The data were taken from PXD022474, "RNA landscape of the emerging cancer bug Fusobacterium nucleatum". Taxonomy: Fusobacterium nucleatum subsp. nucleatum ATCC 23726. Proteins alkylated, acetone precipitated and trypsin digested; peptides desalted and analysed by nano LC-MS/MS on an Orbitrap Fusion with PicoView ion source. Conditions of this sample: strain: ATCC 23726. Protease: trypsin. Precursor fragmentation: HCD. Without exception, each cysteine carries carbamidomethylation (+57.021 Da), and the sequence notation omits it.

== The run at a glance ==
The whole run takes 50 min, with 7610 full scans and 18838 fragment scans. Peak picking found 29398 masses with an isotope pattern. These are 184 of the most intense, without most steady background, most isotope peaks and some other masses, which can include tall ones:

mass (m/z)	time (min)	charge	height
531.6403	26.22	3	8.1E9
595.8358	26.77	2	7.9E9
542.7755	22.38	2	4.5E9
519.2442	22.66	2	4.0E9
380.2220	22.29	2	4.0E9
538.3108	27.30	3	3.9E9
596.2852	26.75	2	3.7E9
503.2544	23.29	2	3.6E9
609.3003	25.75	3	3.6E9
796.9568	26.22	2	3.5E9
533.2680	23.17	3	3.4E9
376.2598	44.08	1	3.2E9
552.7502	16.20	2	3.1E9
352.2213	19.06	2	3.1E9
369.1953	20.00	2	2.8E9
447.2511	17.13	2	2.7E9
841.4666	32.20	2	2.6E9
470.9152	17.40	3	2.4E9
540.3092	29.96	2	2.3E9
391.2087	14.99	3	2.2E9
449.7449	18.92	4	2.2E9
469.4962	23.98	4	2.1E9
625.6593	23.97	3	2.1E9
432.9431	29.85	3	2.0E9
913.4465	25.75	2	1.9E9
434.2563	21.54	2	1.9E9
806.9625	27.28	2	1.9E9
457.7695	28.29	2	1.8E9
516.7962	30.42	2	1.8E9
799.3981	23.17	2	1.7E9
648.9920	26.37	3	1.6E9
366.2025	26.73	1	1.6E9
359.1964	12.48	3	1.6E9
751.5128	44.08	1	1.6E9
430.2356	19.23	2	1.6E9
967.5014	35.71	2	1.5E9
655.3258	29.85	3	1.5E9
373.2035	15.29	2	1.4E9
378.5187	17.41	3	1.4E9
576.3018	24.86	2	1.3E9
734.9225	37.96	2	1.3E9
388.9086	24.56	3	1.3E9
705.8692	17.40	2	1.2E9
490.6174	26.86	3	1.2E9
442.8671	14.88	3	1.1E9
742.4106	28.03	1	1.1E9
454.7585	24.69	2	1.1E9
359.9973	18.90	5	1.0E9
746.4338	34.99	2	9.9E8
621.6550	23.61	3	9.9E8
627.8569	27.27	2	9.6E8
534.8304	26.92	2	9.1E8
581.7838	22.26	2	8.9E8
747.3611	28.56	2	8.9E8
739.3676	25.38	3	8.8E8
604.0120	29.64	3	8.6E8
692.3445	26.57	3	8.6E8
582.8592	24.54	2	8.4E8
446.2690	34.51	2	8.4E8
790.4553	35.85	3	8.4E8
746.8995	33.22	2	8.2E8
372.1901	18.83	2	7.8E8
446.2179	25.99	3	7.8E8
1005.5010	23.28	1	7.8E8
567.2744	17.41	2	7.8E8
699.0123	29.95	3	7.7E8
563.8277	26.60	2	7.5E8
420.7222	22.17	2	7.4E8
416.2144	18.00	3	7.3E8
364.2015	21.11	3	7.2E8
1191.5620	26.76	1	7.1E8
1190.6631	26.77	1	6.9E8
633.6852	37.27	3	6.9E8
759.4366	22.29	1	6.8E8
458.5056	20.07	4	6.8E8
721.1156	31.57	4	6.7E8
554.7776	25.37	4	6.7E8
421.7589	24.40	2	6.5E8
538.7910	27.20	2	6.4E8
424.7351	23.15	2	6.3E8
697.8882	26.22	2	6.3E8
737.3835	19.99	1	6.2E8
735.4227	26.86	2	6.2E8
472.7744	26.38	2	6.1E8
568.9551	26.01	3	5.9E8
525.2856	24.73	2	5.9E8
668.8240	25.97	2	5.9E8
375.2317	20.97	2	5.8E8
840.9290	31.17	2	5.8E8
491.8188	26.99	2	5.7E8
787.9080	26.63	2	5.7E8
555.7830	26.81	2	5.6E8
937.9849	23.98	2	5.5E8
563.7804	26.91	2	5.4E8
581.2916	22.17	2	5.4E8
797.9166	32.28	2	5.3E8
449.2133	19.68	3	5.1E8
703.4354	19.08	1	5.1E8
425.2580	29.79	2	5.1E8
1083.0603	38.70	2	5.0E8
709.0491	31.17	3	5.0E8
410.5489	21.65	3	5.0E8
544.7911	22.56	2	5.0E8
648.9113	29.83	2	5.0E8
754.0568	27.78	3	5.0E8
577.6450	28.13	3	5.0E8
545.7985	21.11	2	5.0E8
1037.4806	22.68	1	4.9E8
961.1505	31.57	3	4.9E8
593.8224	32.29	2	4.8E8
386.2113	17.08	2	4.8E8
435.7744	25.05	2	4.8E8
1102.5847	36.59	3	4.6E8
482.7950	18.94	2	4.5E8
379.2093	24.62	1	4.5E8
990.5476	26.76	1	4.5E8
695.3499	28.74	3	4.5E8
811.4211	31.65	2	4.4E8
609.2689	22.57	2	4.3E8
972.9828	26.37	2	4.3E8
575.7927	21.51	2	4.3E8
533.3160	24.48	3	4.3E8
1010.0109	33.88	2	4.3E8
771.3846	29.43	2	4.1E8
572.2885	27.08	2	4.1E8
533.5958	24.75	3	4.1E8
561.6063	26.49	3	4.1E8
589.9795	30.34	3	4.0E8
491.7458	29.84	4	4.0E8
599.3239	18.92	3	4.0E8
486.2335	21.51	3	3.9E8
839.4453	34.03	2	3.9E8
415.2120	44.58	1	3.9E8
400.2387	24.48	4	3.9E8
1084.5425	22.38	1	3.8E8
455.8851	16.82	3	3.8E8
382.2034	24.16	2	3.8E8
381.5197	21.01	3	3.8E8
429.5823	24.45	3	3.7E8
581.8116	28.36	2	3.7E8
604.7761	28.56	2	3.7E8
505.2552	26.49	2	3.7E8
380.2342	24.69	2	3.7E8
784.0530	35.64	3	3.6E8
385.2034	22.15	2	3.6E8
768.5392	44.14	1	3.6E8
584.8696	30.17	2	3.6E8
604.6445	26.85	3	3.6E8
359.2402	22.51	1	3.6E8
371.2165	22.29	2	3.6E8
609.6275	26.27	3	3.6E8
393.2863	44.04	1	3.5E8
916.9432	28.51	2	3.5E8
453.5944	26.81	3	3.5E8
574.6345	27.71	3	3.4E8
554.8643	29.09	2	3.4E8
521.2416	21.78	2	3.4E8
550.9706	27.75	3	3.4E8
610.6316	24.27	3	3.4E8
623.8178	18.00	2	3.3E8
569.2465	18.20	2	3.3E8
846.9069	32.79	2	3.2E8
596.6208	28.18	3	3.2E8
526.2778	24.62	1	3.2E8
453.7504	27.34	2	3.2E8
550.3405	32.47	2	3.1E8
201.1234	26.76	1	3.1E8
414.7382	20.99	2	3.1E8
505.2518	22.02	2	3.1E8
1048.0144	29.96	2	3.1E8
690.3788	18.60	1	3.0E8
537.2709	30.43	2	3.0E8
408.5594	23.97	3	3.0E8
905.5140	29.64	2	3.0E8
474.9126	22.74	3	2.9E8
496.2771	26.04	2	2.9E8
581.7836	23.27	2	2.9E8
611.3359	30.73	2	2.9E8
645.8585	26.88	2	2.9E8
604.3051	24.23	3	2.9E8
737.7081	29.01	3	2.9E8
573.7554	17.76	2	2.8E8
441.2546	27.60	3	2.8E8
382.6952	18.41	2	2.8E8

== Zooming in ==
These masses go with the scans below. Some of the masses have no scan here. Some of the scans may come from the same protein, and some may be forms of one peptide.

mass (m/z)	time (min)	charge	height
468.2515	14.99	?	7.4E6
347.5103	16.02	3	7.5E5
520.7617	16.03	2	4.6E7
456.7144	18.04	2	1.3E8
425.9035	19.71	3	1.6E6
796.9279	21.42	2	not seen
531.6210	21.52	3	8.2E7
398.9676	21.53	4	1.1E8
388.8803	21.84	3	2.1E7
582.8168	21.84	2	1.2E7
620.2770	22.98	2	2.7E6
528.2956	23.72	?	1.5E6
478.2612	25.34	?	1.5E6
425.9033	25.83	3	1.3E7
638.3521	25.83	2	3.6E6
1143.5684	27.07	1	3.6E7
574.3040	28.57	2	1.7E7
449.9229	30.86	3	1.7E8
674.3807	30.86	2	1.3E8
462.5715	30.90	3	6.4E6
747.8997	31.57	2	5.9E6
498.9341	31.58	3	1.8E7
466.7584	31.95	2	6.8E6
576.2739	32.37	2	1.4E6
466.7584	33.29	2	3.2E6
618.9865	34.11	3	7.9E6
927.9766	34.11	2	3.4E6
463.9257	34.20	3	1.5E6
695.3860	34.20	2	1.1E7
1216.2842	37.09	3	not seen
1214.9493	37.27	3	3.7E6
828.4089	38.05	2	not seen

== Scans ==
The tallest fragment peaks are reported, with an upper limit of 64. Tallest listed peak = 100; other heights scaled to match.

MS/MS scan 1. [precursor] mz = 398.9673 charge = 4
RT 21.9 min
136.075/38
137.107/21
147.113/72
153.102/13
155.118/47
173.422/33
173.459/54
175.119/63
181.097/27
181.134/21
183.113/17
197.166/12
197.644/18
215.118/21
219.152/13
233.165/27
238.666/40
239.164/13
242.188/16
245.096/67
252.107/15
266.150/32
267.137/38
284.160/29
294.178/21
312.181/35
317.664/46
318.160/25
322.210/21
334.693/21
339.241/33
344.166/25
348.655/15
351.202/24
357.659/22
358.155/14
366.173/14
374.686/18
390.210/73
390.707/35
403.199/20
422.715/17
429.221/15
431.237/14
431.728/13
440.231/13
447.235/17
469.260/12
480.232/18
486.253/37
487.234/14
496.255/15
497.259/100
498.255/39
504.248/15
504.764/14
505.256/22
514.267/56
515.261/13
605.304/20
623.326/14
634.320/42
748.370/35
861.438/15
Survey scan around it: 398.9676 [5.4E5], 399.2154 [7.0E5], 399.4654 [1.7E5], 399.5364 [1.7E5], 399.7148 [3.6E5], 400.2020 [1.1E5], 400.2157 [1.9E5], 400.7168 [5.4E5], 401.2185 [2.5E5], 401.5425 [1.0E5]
Top hit: KIPM[+15.9949]VFLNHGQHR
Estimated confidence: almost certain, 99%
From: 2-hydroxyglutaryl-CoA dehydratase D-component (hgdB, D5RC19)
Fragment assignments:
mz,ion
175.119,y1
312.181,y2
440.231,y3
497.259,y4
634.320,y5
317.664,y5^2
748.370,y6
374.686,y6^2
861.438,y7
504.764,y8^2
242.188,b2
339.241,b3
480.232,y4-17
366.173,y6-17^2
422.715,y7-17^2
496.255,y8-17^2
322.210,b3-17
469.260,b4-17
344.166,int(PM[+15.9949]V)

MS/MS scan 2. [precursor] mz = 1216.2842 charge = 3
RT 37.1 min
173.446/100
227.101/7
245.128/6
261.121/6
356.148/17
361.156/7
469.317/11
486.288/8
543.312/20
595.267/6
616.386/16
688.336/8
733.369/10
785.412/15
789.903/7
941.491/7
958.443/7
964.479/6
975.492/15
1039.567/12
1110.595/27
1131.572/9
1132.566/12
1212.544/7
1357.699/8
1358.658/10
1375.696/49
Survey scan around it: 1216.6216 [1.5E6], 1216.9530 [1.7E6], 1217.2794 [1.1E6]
Top hit: KAVGIFPYYAPEEIVYAGGM[+15.9949]VPFGVW[+3.9949]GGQGPIEK
Estimated confidence: about even, 40%
Also possible: another sequence or form (about even, 60%)
From: 2-hydroxyglutaryl-CoA dehydratase D-component (hgdB, D5RC19), if the peptide is right
Fragment assignments:
mz,ion
486.288,y4
543.312,y5
785.412,y8
975.492,y9
1131.572,y11
1375.696,y13
469.317,b5
616.386,b6
1039.567,b9
1110.595,b10
733.369,b13^2
789.903,b14^2
1357.699,y13-18
1358.658,y13-17
227.101,int(PE)
245.128,int(FP)
261.121,int(PY)
1132.566,y11 isotope

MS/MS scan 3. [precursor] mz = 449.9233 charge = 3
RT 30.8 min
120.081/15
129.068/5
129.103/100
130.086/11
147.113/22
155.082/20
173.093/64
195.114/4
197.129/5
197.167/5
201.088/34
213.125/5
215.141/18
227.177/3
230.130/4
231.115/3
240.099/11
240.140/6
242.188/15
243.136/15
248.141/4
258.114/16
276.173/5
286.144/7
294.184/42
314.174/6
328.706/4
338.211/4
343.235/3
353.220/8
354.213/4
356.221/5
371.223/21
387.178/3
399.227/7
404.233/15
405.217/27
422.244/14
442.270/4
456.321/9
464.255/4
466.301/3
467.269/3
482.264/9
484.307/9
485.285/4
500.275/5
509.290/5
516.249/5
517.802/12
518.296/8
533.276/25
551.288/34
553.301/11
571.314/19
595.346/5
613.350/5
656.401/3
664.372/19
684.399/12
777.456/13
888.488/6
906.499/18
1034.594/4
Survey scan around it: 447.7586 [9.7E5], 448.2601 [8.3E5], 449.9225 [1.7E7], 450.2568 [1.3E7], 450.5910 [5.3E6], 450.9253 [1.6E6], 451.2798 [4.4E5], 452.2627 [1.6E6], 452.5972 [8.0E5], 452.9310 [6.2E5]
Top hit: AEIKELLEQFK
Estimated confidence: almost certain, 99%
From: 2-hydroxyglutaryl-CoA dehydratase D-component (hgdB, D5RC19)
Fragment assignments:
mz,ion
147.113,y1
294.184,y2
422.244,y3
551.288,y4
664.372,y5
777.456,y6
906.499,y7
1034.594,y8
517.802,y8^2
201.088,b2
314.174,b3
442.270,b4
571.314,b5
684.399,b6
129.103,y1-18
130.086,y1-17
276.173,y2-18
404.233,y3-18
405.217,y3-17
533.276,y4-18
888.488,y7-18
509.290,y8-17^2
213.125,b4-17^2
553.301,b5-18
173.093,a2
656.401,a6
215.141,int(EI-28)
227.177,int(LL)
242.188,int(IK)
243.136,int(EI)
338.211,int(ELL-18)
356.221,int(ELL)
500.275,int(EIKE)
120.081,imm(F)

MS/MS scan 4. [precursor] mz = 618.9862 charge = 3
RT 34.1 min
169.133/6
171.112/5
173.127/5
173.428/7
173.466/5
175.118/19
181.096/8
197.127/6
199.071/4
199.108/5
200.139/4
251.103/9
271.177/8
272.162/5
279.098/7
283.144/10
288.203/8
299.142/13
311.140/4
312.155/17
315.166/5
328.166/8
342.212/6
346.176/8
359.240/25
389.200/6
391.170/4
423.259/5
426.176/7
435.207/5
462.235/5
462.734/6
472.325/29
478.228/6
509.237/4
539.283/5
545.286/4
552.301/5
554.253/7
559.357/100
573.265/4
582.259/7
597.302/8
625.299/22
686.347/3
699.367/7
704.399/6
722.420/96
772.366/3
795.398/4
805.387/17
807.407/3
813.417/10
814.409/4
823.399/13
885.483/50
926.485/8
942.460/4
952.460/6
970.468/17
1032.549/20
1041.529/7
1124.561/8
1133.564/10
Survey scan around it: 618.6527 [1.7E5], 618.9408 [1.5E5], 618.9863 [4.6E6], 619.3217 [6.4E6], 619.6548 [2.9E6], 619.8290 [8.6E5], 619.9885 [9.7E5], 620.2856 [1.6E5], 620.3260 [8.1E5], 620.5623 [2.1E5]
Top hit: AKDYFPTFYYSLALR
Estimated confidence: almost certain, 99%
From: 2-hydroxyglutaryl-CoA dehydratase D-component (hgdB, D5RC19)
Fragment assignments:
mz,ion
175.118,y1
288.203,y2
359.240,y3
472.325,y4
559.357,y5
722.420,y6
885.483,y7
1032.549,y8
200.139,b2
315.166,b3
478.228,b4
625.299,b5
823.399,b7
970.468,b8
271.177,y2-17
342.212,y3-17
805.387,b7-18
952.460,b8-18
597.302,a5
171.112,int(PT-28)
181.096,int(PT-18)
199.108,int(PT)
251.103,int(YS)
272.162,int(SLA)
279.098,int(DY)
283.144,int(YF-28)
311.140,int(YF)
328.166,int(FPT-18)
346.176,int(FPT)
509.237,int(YFPT)

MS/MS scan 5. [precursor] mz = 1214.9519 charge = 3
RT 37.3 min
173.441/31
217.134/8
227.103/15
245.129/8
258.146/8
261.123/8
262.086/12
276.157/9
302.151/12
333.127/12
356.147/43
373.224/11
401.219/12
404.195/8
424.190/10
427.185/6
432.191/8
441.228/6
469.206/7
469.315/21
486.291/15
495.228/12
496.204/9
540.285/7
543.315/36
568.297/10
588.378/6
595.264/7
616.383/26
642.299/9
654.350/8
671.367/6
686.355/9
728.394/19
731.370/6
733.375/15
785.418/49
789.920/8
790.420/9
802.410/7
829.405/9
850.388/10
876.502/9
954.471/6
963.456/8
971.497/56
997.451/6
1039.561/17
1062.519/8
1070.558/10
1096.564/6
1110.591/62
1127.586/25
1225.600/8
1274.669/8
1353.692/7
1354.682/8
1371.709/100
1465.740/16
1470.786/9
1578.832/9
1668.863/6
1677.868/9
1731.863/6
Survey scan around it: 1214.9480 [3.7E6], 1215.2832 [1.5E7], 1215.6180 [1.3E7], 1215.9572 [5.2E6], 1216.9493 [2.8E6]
Top hit: KAVGIFPYYAPEEIVYAGGM[+15.9949]VPFGVWGGQGPIEK
Estimated confidence: almost certain, 99%
From: 2-hydroxyglutaryl-CoA dehydratase D-component (hgdB, D5RC19)
Fragment assignments:
mz,ion
276.157,y2
486.291,y4
543.315,y5
671.367,y6
728.394,y7
785.418,y8
971.497,y9
1070.558,y10
1127.586,y11
1274.669,y12
1371.709,y13
686.355,y13^2
1470.786,y14
1731.863,y17
469.315,b5
616.383,b6
876.502,b8
1039.561,b9
1110.591,b10
1465.740,b13
733.375,b13^2
1578.832,b14
789.920,b14^2
1677.868,b15
258.146,y2-18
654.350,y6-17
954.471,y9-17
1353.692,y13-18
1354.682,y13-17
829.405,y16-17^2
217.134,int(FP-28)
227.103,int(PE)
245.129,int(FP)
261.123,int(PY)
262.086,int(GGM[+15.9949])
302.151,int(PFG)
356.147,int(PEE)
401.219,int(VPFG)
424.190,int(PYY)
427.185,int(APEE)
495.228,int(PYYA)
568.297,int(PEEIV)
790.420,b14^2 isotope

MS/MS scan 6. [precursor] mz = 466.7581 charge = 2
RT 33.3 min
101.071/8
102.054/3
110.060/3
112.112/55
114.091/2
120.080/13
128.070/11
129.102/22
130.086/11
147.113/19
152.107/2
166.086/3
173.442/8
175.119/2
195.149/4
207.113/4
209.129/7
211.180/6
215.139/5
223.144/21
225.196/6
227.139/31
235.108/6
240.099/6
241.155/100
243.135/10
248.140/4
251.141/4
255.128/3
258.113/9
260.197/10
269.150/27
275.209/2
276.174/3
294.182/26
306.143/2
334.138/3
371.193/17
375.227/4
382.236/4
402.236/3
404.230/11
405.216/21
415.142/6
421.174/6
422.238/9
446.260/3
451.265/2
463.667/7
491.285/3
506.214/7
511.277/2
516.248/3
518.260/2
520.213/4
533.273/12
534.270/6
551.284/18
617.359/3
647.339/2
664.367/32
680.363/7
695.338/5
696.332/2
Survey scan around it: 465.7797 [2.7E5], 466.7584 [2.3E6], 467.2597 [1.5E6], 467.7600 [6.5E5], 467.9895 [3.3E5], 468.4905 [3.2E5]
Relative to scan 3, this peptide measures about 415.25 Da lighter. Shared peaks include that scan's y1, y2, y3, y4 and y5. Shifted by that mass: scan 3's b6 to 269.150 (b2 here).
Top hit: [+26.0157]-ELLEQFK
Estimated confidence: highly likely, 85%
Also possible: another sequence or form (less likely, 15%)
From: 2-hydroxyglutaryl-CoA dehydratase D-component (hgdB, D5RC19)
Fragment assignments:
mz,ion
147.113,y1
294.182,y2
422.238,y3
551.284,y4
664.367,y5
269.150,b2
382.236,b3
511.277,b4
129.102,y1-18
130.086,y1-17
404.230,y3-18
405.216,y3-17
533.273,y4-18
647.339,y5-17
251.141,b2-18
128.070,a1
241.155,a2
215.139,int(LE-28)
243.135,int(LE)
371.193,int(LEQ)
518.260,int(LEQF)
101.071,imm(Q)
102.054,imm(E)
120.080,imm(F)

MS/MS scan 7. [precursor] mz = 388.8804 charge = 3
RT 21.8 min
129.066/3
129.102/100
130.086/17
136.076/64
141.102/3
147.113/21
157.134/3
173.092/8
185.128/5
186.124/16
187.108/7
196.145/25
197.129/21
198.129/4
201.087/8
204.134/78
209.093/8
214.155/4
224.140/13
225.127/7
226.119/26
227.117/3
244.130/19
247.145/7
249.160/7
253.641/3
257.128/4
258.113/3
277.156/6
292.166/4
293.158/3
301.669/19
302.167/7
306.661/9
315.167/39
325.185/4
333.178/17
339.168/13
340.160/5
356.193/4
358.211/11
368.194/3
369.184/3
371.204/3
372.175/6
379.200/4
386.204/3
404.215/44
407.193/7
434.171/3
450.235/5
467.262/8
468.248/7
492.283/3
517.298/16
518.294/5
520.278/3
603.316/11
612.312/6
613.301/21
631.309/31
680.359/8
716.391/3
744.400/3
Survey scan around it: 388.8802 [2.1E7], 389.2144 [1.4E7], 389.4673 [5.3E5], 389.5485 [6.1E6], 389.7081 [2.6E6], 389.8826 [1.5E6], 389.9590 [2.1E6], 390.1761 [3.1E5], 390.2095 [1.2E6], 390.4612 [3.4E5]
Top hit: QLDKYLAEGK
Estimated confidence: almost certain, 99%
From: 2-hydroxyglutaryl-CoA dehydratase D-component (hgdB, D5RC19)
Fragment assignments:
mz,ion
147.113,y1
204.134,y2
333.178,y3
404.215,y4
517.298,y5
680.359,y6
129.102,y1-18
130.086,y1-17
186.124,y2-18
187.108,y2-17
315.167,y3-18
386.204,y4-18
224.140,b2-18
339.168,b3-18
467.262,b4-18
468.248,b4-17
631.309,b5-17
744.400,b6-17
214.155,a2
157.134,int(LA-28)
173.092,int(AE-28)
185.128,int(LA)
201.087,int(AE)
244.130,int(DK)
249.160,int(YL-28)
277.156,int(YL)
292.166,int(KY)
407.193,int(DKY)
520.278,int(LDKY)
136.076,imm(Y)

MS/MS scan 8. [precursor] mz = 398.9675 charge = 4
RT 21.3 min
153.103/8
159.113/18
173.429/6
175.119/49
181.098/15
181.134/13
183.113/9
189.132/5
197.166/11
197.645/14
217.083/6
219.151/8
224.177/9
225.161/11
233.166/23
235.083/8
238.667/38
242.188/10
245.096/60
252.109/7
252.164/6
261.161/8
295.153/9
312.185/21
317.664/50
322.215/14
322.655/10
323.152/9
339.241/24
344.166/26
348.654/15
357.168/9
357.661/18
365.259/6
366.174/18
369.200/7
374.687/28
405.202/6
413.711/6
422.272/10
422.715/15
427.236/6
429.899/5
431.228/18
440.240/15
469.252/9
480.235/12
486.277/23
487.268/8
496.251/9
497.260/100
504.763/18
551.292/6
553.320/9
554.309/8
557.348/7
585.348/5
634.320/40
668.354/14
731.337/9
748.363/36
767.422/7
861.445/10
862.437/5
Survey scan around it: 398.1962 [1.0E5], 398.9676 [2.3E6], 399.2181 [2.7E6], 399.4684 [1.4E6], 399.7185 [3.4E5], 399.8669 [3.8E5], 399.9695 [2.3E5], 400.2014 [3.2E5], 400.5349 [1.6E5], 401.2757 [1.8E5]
Same precursor as scan 1. Shared peaks include scan 1's y3, y4, y5, y5^2, y6, y6^2, y7 and y8^2.
Top hit: KIPM[+15.9949]VFLNHGQHR
Estimated confidence: almost certain, 99%
From: 2-hydroxyglutaryl-CoA dehydratase D-component (hgdB, D5RC19)
Fragment assignments:
mz,ion
175.119,y1
440.240,y3
497.260,y4
634.320,y5
317.664,y5^2
748.363,y6
374.687,y6^2
861.445,y7
431.228,y7^2
504.763,y8^2
242.188,b2
339.241,b3
486.277,b4
585.348,b5
295.153,y2-17
480.235,y4-17
731.337,y6-17
366.174,y6-17^2
422.715,y7-17^2
496.251,y8-17^2
224.177,b2-18
225.161,b2-17
322.215,b3-17
469.252,b4-17
557.348,a5
233.166,int(FL-28)
245.096,int(PM[+15.9949])
252.109,int(NH)
261.161,int(FL)
344.166,int(PM[+15.9949]V)

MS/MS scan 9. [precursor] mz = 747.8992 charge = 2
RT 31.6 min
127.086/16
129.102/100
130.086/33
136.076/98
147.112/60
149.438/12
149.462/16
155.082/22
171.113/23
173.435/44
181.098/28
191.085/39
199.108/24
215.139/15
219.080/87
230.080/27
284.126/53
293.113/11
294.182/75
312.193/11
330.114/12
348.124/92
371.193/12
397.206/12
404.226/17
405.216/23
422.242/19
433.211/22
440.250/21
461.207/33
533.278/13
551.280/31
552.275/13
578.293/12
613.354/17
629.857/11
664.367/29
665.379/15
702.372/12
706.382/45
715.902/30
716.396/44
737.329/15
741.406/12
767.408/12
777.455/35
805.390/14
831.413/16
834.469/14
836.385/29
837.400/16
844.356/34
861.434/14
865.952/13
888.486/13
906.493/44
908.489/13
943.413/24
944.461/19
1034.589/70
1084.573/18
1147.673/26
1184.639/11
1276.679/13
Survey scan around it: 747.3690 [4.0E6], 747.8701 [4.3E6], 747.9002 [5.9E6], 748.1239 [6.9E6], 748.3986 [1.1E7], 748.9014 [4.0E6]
Against scan 3, this peptide measures about 147.04 Da heavier. Shared peaks include that scan's y1, y2, y3, y4, y5, y6, y7 and y8. Shifted by that mass: scan 3's b2 to 348.124 (b3 here), b3 to 461.207 (b4 here).
Top hit: M[+15.9949]AEIKELLEQFK
Estimated confidence: almost certain, 99%
From: 2-hydroxyglutaryl-CoA dehydratase D-component (hgdB, D5RC19)
Fragment assignments:
mz,ion
147.112,y1
294.182,y2
422.242,y3
551.280,y4
664.367,y5
777.455,y6
906.493,y7
1034.589,y8
1147.673,y9
219.080,b2
348.124,b3
461.207,b4
129.102,y1-18
130.086,y1-17
404.226,y3-18
405.216,y3-17
533.278,y4-18
888.486,y7-18
629.857,y10-18^2
665.379,y11-18^2
155.082,b2-64
284.126,b3-64
330.114,b3-18
397.206,b4-64
191.085,a2
433.211,a4
715.902,prec-64^2
371.193,int(LEQ)

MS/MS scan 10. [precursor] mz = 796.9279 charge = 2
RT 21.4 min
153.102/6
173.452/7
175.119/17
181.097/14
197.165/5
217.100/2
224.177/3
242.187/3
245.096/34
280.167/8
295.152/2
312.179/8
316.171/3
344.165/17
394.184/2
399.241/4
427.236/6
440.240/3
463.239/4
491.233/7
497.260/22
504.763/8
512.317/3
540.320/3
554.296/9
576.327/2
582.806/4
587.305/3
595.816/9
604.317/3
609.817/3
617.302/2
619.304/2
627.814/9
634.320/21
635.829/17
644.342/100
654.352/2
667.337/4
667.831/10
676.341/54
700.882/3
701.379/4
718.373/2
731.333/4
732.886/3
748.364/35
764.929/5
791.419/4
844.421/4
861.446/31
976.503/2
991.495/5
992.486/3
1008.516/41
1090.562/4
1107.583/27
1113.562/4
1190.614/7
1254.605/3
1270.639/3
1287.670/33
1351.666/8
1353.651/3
Same neutral mass as scan 8, in a different charge state and at about the same time. Recurring here: that scan's b2, y1, y3, y4, y5, y6, y7 and y8^2.
Top hit: KIPM[+15.9949]VFLNHGQHR
Estimated confidence: almost certain, 99%
From: 2-hydroxyglutaryl-CoA dehydratase D-component (hgdB, D5RC19)
Fragment assignments:
mz,ion
175.119,y1
312.179,y2
440.240,y3
497.260,y4
634.320,y5
748.364,y6
861.446,y7
1008.516,y8
504.763,y8^2
1107.583,y9
554.296,y9^2
627.814,y10^2
1351.666,y11
676.341,y11^2
732.886,y12^2
242.187,b2
295.152,y2-17
731.333,y6-17
844.421,y7-17
991.495,y8-17
1090.562,y9-17
1190.614,y10-64
595.816,y10-64^2
619.304,y10-17^2
1287.670,y11-64
644.342,y11-64^2
667.831,y11-17^2
700.882,y12-64^2
224.177,b2-18
764.929,prec-64^2
217.100,int(PM[+15.9949]-28)
245.096,int(PM[+15.9949])
344.165,int(PM[+15.9949]V)
491.233,int(PM[+15.9949]VF)
604.317,int(PM[+15.9949]VFL)
701.379,y12-64^2 isotope

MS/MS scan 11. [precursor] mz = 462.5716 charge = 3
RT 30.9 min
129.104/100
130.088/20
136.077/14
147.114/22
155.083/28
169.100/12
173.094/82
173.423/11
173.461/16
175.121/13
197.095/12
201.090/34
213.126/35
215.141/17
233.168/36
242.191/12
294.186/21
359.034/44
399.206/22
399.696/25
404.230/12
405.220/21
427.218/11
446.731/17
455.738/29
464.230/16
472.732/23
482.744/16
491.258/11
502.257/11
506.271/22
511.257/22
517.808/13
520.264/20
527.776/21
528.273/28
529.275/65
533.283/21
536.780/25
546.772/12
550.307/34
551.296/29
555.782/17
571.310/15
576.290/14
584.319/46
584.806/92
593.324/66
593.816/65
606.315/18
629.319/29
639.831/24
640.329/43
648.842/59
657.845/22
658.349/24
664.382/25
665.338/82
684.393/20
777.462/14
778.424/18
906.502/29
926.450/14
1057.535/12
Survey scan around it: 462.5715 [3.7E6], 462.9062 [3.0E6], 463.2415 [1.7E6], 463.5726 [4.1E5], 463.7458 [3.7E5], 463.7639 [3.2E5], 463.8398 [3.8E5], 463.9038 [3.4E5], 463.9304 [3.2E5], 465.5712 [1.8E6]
Against scan 3, this peptide measures about 37.94 Da heavier. Recurring here: scan 3's b2, b5, b6, y1 and y2. Shifted by that mass, divided by the ion's charge: that scan's y8^2 to 536.780.
Top hit: AEIKELLEQFK and a calcium ion in place of two protons (+37.947 Da), position not fixed by the fragments
Estimated confidence: highly likely, 90%
From: 2-hydroxyglutaryl-CoA dehydratase D-component (hgdB, D5RC19)
Fragment assignments:
mz,ion
147.114,y1
294.186,y2
472.732,y7^2
536.780,y8^2
593.324,y9^2
657.845,y10^2
201.090,b2
571.310,b5
684.393,b6
482.744,b8^2
546.772,b9^2
129.104,y1-18
130.088,y1-17
405.220,y3-17
399.206,y6-18^2
399.696,y6-17^2
926.450,y7-18
527.776,y8-18^2
528.273,y8-17^2
584.319,y9-18^2
584.806,y9-17^2
648.842,y10-18^2
213.126,b4-17^2
173.094,a2
658.349,y10^2 isotope

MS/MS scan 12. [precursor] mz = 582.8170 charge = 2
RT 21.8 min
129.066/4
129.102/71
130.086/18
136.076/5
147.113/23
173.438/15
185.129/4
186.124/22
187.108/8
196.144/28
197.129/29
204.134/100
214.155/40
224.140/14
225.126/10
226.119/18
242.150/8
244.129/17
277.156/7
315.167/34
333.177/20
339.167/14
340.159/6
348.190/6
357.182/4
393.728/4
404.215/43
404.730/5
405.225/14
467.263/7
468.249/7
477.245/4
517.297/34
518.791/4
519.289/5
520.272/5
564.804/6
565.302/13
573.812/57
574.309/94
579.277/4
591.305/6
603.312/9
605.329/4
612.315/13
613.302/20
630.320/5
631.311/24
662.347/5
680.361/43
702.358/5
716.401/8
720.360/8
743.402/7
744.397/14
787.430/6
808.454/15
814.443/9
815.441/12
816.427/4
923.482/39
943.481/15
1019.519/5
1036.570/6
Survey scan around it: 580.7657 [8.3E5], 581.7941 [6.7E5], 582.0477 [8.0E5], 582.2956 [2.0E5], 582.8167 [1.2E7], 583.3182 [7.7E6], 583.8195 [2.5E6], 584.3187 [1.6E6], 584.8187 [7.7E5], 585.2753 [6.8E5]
Same neutral mass as scan 7, at another charge and at about the same time. Shared peaks include that scan's y1, y2, y3, y4, y5 and y6.
Top hit: QLDKYLAEGK
Estimated confidence: almost certain, 99%
From: 2-hydroxyglutaryl-CoA dehydratase D-component (hgdB, D5RC19)
Fragment assignments:
mz,ion
147.113,y1
204.134,y2
333.177,y3
404.215,y4
517.297,y5
680.361,y6
808.454,y7
404.730,y7^2
923.482,y8
1036.570,y9
518.791,y9^2
242.150,b2
129.102,y1-18
130.086,y1-17
186.124,y2-18
187.108,y2-17
315.167,y3-18
662.347,y6-18
224.140,b2-18
225.126,b2-17
339.167,b3-18
467.263,b4-18
468.249,b4-17
630.320,b5-18
631.311,b5-17
743.402,b6-18
744.397,b6-17
814.443,b7-18
943.481,b8-18
214.155,a2
573.812,prec-18^2
574.309,prec-17^2
185.129,int(LA)
244.129,int(DK)
277.156,int(YL)
348.190,int(YLA)
520.272,int(LDKY)
136.076,imm(Y)
519.289,y9^2 isotope

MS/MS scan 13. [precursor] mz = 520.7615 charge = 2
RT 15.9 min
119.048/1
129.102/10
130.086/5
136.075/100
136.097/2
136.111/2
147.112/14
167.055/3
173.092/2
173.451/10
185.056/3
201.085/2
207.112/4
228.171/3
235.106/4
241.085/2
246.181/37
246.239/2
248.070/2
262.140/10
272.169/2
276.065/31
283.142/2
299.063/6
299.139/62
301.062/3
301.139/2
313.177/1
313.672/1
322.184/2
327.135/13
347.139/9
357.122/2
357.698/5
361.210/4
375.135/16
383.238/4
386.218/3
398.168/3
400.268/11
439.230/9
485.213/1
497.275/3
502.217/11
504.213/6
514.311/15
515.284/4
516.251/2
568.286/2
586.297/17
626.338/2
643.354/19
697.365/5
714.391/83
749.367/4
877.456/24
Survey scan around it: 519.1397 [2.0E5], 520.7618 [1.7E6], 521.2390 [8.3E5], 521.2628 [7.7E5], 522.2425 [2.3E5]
Top hit: YYAENPRK
Estimated confidence: almost certain, 99%
From: 2-hydroxyglutaryl-CoA dehydratase D-component (hgdB, D5RC19)
Fragment assignments:
mz,ion
147.112,y1
400.268,y3
514.311,y4
643.354,y5
322.184,y5^2
714.391,y6
357.698,y6^2
877.456,y7
439.230,y7^2
327.135,b2
398.168,b3
129.102,y1-18
130.086,y1-17
383.238,y3-17
313.177,y5-18^2
697.365,y6-17
299.139,a2
207.112,int(YA-28)
235.106,int(YA)
136.075,imm(Y)

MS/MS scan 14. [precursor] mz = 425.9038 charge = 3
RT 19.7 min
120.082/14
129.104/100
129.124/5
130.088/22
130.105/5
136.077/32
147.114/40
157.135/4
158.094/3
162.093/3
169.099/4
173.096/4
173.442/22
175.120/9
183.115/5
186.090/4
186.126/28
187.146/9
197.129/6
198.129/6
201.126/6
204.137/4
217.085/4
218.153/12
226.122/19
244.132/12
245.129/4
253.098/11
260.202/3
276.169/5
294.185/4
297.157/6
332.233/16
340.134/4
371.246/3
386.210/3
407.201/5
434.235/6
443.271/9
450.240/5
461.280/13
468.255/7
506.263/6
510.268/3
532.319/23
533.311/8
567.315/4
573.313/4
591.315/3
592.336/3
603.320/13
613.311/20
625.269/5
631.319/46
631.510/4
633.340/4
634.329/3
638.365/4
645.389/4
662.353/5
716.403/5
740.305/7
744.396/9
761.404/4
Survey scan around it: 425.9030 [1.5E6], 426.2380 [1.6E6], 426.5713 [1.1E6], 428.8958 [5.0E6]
Top hit: [-17.0265]-QLDKYLAEGKK
Estimated confidence: almost certain, 98%
From: 2-hydroxyglutaryl-CoA dehydratase D-component (hgdB, D5RC19)
Fragment assignments:
mz,ion
147.114,y1
332.233,y3
461.280,y4
532.319,y5
645.389,y6
468.255,b4
631.319,b5
744.396,b6
129.104,y1-18
130.088,y1-17
443.271,y4-18
450.240,b4-18
613.311,b5-18
197.129,a2
603.320,a5
716.403,a6
386.210,int(AEGK)
136.077,imm(Y)
130.105,y1-18 isotope

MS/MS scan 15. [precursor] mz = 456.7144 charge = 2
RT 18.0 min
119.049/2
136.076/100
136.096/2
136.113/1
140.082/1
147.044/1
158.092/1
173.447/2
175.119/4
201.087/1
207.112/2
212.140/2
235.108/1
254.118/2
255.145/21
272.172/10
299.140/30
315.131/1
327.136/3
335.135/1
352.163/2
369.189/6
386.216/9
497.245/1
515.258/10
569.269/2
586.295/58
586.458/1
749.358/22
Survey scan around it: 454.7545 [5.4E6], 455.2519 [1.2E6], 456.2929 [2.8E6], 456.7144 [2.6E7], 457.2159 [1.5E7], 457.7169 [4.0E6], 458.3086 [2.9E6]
Relative to scan 13, the neutral mass is about 128.09 Da lighter. Shared peaks include that scan's b2. Moved by the same mass: that scan's y3 to 272.172 (y2 here), y4 to 386.216 (y3 here), y5 to 515.258 (y4 here), y6 to 586.295 (y5 here), y7 to 749.358 (y6 here).
Top hit: YYAENPR
Estimated confidence: almost certain, 99%
From: 2-hydroxyglutaryl-CoA dehydratase D-component (hgdB, D5RC19)
Fragment assignments:
mz,ion
175.119,y1
272.172,y2
386.216,y3
515.258,y4
586.295,y5
749.358,y6
327.136,b2
158.092,y1-17
255.145,y2-17
369.189,y3-17
497.245,y4-18
569.269,y5-17
299.140,a2
201.087,int(AE)
207.112,int(YA-28)
235.108,int(YA)
315.131,int(AEN)
136.076,imm(Y)

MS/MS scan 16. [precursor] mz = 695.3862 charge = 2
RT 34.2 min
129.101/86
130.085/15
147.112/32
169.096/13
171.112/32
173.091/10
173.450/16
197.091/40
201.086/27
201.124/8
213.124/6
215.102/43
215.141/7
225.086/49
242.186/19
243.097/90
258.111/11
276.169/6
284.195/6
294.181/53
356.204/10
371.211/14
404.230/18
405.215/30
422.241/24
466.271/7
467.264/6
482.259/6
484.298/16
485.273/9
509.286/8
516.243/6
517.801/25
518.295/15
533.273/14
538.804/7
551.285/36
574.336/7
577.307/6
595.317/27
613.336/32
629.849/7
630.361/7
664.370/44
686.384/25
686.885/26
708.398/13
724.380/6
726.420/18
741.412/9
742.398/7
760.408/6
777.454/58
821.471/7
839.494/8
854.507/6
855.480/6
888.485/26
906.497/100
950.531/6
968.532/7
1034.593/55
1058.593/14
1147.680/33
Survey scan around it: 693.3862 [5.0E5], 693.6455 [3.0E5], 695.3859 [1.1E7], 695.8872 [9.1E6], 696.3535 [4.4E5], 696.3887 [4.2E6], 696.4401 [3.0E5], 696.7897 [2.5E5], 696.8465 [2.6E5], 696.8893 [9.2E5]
Relative to scan 3, this peptide measures about 42.01 Da heavier. The peaks in common include that scan's y2, y3, y4, y5, y6, y7, y8 and y8^2. Moved by the same mass: that scan's b2 to 243.097.
Top hit: [+42.0106]-AEIKELLEQFK
Estimated confidence: almost certain, 99%
From: 2-hydroxyglutaryl-CoA dehydratase D-component (hgdB, D5RC19)
Fragment assignments:
mz,ion
147.112,y1
294.181,y2
422.241,y3
551.285,y4
664.370,y5
777.454,y6
906.497,y7
1034.593,y8
517.801,y8^2
1147.680,y9
574.336,y9^2
243.097,b2
839.494,b7
968.532,b8
129.101,y1-18
130.085,y1-17
276.169,y2-18
404.230,y3-18
405.215,y3-17
533.273,y4-18
888.485,y7-18
509.286,y8-17^2
225.086,b2-18
466.271,b4-18
595.317,b5-18
708.398,b6-18
821.471,b7-18
950.531,b8-18
613.336,b10-18^2
215.102,a2
686.384,prec-18^2
242.186,int(IK)
258.111,int(EQ)
686.885,prec-18^2 isotope

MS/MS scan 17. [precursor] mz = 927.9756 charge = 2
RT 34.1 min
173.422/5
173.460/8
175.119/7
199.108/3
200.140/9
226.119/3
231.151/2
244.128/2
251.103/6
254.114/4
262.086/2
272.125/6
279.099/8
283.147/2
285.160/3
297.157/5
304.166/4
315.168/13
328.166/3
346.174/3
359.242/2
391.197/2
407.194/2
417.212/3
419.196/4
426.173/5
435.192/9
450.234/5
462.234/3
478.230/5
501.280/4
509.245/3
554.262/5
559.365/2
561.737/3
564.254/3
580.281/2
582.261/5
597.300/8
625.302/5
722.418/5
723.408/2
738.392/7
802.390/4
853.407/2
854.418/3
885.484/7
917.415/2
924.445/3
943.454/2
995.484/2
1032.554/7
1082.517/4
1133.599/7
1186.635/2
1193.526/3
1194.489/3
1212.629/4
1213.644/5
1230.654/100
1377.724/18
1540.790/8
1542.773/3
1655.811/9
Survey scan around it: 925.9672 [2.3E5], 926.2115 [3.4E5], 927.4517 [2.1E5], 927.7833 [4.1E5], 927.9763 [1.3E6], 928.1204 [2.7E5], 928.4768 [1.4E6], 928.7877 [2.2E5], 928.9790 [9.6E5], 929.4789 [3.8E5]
The same neutral mass as scan 4, at another charge and at about the same time. Shared peaks include scan 4's b4, b5, y1, y3, y5, y6, y7 and y8.
Top hit: AKDYFPTFYYSLALR
Estimated confidence: almost certain, 99%
From: 2-hydroxyglutaryl-CoA dehydratase D-component (hgdB, D5RC19)
Fragment assignments:
mz,ion
175.119,y1
359.242,y3
559.365,y5
722.418,y6
885.484,y7
1032.554,y8
1133.599,y9
1230.654,y10
1377.724,y11
1540.790,y12
1655.811,y13
200.140,b2
315.168,b3
478.230,b4
625.302,b5
1212.629,y10-18
297.157,b3-18
450.234,a4
597.300,a5
199.108,int(PT)
244.128,int(KD)
251.103,int(YS)
279.099,int(DY)
328.166,int(FPT-18)
346.174,int(FPT)
407.194,int(KDY)
554.262,int(KDYF)

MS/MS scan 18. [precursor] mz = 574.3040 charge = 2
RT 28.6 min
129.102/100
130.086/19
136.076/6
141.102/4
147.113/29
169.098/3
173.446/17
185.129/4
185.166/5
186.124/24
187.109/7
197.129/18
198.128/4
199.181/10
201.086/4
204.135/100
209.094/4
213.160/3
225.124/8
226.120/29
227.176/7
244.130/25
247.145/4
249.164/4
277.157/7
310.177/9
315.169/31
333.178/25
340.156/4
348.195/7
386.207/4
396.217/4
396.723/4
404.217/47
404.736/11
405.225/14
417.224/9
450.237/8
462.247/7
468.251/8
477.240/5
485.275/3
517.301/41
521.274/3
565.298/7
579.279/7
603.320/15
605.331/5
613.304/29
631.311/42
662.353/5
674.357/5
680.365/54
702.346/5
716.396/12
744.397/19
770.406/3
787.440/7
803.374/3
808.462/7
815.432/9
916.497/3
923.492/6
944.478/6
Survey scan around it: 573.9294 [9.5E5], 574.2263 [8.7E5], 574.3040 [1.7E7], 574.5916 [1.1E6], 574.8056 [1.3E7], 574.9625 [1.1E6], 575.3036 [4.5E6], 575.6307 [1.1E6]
Compared with scan 7, this peptide measures about 17.03 Da lighter. Shared peaks include scan 7's y1, y2, y3, y4, y5 and y6.
Top hit: [-17.0265]-QLDKYLAEGK
Estimated confidence: almost certain, 99%
From: 2-hydroxyglutaryl-CoA dehydratase D-component (hgdB, D5RC19)
Fragment assignments:
mz,ion
147.113,y1
204.135,y2
333.178,y3
404.217,y4
517.301,y5
680.365,y6
808.462,y7
404.736,y7^2
923.492,y8
462.247,y8^2
225.124,b2
340.156,b3
468.251,b4
631.311,b5
744.397,b6
815.432,b7
944.478,b8
129.102,y1-18
130.086,y1-17
186.124,y2-18
187.109,y2-17
315.169,y3-18
386.207,y4-18
662.353,y6-18
396.217,y7-17^2
450.237,b4-18
613.304,b5-18
197.129,a2
603.320,a5
787.440,a7
565.298,prec-18^2
185.129,int(LA)
201.086,int(AE)
244.130,int(DK)
277.157,int(YL)
348.195,int(YLA)
477.240,int(YLAE)
136.076,imm(Y)

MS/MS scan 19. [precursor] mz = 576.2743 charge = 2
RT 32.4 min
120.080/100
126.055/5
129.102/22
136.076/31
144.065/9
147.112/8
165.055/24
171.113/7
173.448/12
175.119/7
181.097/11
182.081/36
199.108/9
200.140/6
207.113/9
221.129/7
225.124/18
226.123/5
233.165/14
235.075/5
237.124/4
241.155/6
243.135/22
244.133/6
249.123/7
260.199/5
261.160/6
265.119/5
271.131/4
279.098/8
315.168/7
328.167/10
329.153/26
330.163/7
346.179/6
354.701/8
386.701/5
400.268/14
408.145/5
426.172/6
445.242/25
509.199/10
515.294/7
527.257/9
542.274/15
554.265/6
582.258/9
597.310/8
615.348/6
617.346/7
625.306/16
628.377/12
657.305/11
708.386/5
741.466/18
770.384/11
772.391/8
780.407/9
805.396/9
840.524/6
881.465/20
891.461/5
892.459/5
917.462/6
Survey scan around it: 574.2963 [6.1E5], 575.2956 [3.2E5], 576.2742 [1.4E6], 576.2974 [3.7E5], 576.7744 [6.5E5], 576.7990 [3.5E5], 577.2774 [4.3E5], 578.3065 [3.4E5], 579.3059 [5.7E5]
Relative to scan 17, this peptide measures about 703.40 Da lighter. Recurring here: that scan's b2, b3 and b5. Shifted by that mass: that scan's y7 to 182.081 (y1 here), y8 to 329.153 (y2 here), y10 to 527.257 (y4 here).
Top hit: AKDYFPTFY
Estimated confidence: almost certain, 98%
From: 2-hydroxyglutaryl-CoA dehydratase D-component (hgdB, D5RC19)
Fragment assignments:
mz,ion
182.081,y1
329.153,y2
527.257,y4
200.140,b2
315.168,b3
625.306,b5
805.396,b7-18
597.310,a5
328.167,int(FPT-18)
346.179,int(FPT)
426.172,int(DYF)
554.265,int(KDYF)
120.080,imm(F)
136.076,imm(Y)

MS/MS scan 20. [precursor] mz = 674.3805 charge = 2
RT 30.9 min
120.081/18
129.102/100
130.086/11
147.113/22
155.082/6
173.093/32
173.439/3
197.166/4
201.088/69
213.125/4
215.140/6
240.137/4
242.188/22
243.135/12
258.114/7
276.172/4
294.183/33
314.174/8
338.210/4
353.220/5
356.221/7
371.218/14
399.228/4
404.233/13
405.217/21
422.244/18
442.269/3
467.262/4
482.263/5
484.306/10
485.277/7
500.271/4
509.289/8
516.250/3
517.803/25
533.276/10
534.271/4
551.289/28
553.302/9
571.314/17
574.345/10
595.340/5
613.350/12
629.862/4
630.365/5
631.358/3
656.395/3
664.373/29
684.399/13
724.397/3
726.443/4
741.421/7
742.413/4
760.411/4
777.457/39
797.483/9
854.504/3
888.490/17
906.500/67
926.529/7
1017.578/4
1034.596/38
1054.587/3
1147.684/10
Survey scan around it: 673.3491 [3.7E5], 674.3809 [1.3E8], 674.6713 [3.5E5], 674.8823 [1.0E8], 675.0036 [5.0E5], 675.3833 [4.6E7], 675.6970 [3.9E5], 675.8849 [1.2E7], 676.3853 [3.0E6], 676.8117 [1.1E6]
The same neutral mass as scan 3, at another charge and at about the same time. The peaks in common include scan 3's y2, y3, y4, y5, y6, y7, y8 and y8^2.
Top hit: AEIKELLEQFK
Estimated confidence: almost certain, 99%
From: 2-hydroxyglutaryl-CoA dehydratase D-component (hgdB, D5RC19)
Fragment assignments:
mz,ion
147.113,y1
294.183,y2
422.244,y3
551.289,y4
664.373,y5
777.457,y6
906.500,y7
1034.596,y8
517.803,y8^2
1147.684,y9
574.345,y9^2
201.088,b2
314.174,b3
442.269,b4
571.314,b5
684.399,b6
797.483,b7
926.529,b8
1054.587,b9
129.102,y1-18
130.086,y1-17
276.172,y2-18
404.233,y3-18
405.217,y3-17
533.276,y4-18
888.490,y7-18
1017.578,y8-17
509.289,y8-17^2
629.862,y10-18^2
553.302,b5-18
173.093,a2
215.140,int(EI-28)
242.188,int(IK)
243.135,int(EI)
338.210,int(ELL-18)
356.221,int(ELL)
120.081,imm(F)
630.365,y10-18^2 isotope

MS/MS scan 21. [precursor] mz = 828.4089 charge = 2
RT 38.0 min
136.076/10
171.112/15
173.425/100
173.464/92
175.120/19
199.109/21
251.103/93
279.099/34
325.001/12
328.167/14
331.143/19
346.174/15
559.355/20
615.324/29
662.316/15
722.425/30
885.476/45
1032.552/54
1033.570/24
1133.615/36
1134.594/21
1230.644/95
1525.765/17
Compared with scan 17, the neutral mass is about 199.13 Da lighter. Recurring here: scan 17's y1, y5, y6, y7, y8, y9 and y10. Moved by the same mass: that scan's b4 to 279.099 (b2 here).
Top hit: DYFPTFYYSLALR
Estimated confidence: almost certain, 99%
From: 2-hydroxyglutaryl-CoA dehydratase D-component (hgdB, D5RC19)
Fragment assignments:
mz,ion
175.120,y1
559.355,y5
722.425,y6
885.476,y7
1032.552,y8
1133.615,y9
1230.644,y10
279.099,b2
251.103,a2
171.112,int(PT-28)
199.109,int(PT)
328.167,int(FPT-18)
346.174,int(FPT)
136.076,imm(Y)

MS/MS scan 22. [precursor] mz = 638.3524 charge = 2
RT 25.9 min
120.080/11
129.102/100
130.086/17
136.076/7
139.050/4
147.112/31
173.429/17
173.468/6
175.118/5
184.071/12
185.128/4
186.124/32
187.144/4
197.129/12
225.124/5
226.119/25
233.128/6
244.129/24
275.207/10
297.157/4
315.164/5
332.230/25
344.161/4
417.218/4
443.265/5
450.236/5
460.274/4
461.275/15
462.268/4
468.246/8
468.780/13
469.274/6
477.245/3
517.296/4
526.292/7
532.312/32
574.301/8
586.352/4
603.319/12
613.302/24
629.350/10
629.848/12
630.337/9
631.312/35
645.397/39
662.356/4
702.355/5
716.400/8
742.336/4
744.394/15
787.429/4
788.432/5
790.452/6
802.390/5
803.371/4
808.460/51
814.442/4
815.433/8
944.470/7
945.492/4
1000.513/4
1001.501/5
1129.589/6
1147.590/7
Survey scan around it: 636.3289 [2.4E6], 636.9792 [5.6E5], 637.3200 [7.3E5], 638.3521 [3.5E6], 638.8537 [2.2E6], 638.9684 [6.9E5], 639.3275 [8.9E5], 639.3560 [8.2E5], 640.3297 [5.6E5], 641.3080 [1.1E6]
The same neutral mass as scan 14, in a different charge state, but 6 min later. Shared peaks include that scan's b4, b5, b6, y1, y3, y4, y5 and y6.
Top hit: [-17.0265]-QLDKYLAEGKK
Estimated confidence: almost certain, 99%
From: 2-hydroxyglutaryl-CoA dehydratase D-component (hgdB, D5RC19)
Fragment assignments:
mz,ion
147.112,y1
275.207,y2
332.230,y3
461.275,y4
532.312,y5
645.397,y6
808.460,y7
468.780,y8^2
526.292,y9^2
225.124,b2
468.246,b4
631.312,b5
744.394,b6
815.433,b7
944.470,b8
1001.501,b9
1129.589,b10
129.102,y1-18
130.086,y1-17
443.265,y4-18
790.452,y7-18
460.274,y8-17^2
517.296,y9-18^2
450.236,b4-18
613.302,b5-18
197.129,a2
603.319,a5
716.400,a6
629.350,prec-18^2
629.848,prec-17^2
185.128,int(LA)
186.124,int(GK)
244.129,int(DK)
297.157,int(EGK-18)
315.164,int(EGK)
136.076,imm(Y)

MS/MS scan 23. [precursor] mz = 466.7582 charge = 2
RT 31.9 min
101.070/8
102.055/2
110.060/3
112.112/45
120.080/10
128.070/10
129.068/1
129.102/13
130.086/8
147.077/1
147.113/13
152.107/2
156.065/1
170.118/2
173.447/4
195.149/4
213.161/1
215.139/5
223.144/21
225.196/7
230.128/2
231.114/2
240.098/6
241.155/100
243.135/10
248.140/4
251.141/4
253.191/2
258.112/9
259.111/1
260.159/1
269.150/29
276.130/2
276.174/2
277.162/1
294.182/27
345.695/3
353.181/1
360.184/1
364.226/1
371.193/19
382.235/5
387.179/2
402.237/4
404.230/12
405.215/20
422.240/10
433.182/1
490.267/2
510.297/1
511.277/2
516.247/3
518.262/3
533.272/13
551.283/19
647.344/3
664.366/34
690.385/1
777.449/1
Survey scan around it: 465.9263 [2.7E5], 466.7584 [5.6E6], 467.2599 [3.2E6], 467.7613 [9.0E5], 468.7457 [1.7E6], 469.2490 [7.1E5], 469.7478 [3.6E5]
The same precursor as scan 6. The peaks in common include that scan's b2, b3, b4, y1, y2, y3, y4 and y5.
Top hit: [+26.0157]-ELLEQFK
Estimated confidence: highly likely, 90%
From: 2-hydroxyglutaryl-CoA dehydratase D-component (hgdB, D5RC19)
Fragment assignments:
mz,ion
147.113,y1
294.182,y2
422.240,y3
551.283,y4
664.366,y5
777.449,y6
156.065,b1
269.150,b2
382.235,b3
511.277,b4
129.102,y1-18
130.086,y1-17
404.230,y3-18
405.215,y3-17
533.272,y4-18
647.344,y5-17
251.141,b2-18
364.226,b3-18
128.070,a1
241.155,a2
215.139,int(LE-28)
243.135,int(LE)
353.181,int(LEQ-18)
371.193,int(LEQ)
518.262,int(LEQF)
101.070,imm(Q)
102.055,imm(E)
120.080,imm(F)

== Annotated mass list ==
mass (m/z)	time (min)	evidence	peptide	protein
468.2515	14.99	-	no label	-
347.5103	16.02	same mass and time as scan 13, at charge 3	YYAENPRK	hgdB
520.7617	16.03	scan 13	YYAENPRK	hgdB
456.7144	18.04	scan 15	YYAENPR	hgdB
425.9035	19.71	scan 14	[-17.0265]-QLDKYLAEGKK	hgdB
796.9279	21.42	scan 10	KIPM[+15.9949]VFLNHGQHR	hgdB
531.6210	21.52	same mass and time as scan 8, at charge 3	KIPM[+15.9949]VFLNHGQHR	hgdB
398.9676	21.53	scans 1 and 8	KIPM[+15.9949]VFLNHGQHR	hgdB
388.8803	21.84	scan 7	QLDKYLAEGK	hgdB
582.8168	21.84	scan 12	QLDKYLAEGK	hgdB
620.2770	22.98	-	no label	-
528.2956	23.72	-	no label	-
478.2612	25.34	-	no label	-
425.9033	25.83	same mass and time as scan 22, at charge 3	[-17.0265]-QLDKYLAEGKK	hgdB
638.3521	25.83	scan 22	[-17.0265]-QLDKYLAEGKK	hgdB
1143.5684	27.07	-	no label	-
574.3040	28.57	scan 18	[-17.0265]-QLDKYLAEGK	hgdB
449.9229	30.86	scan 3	AEIKELLEQFK	hgdB
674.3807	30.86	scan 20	AEIKELLEQFK	hgdB
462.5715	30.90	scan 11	AEIKELLEQFK, carrying a calcium ion in place of two protons (+37.947 Da) at an undetermined site	hgdB
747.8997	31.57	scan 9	M[+15.9949]AEIKELLEQFK	hgdB
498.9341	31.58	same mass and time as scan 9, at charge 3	M[+15.9949]AEIKELLEQFK	hgdB
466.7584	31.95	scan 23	[+26.0157]-ELLEQFK	hgdB
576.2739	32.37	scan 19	AKDYFPTFY	hgdB
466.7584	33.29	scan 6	[+26.0157]-ELLEQFK	hgdB
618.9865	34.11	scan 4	AKDYFPTFYYSLALR	hgdB
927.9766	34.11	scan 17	AKDYFPTFYYSLALR	hgdB
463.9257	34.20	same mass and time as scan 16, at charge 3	[+42.0106]-AEIKELLEQFK	hgdB
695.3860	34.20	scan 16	[+42.0106]-AEIKELLEQFK	hgdB
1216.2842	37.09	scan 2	KAVGIFPYYAPEEIVYAGGM[+15.9949]VPFGVW[+3.9949]GGQGPIEK (only a guess)	hgdB, if the peptide is right
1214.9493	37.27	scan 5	KAVGIFPYYAPEEIVYAGGM[+15.9949]VPFGVWGGQGPIEK	hgdB
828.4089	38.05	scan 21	DYFPTFYYSLALR	hgdB

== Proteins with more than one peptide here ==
- Scans 1, 3, 4, 5, 6, 7, 8, 9, 10, 11, 12, 13, 14, 15, 16, 17, 18, 19, 20, 21, 22 and 23: 12 peptides of 2-hydroxyglutaryl-CoA dehydratase D-component (hgdB, D5RC19). These scans cover residues 1-79 and 118-130 of its 382 residues. Scan 2 may belong here too.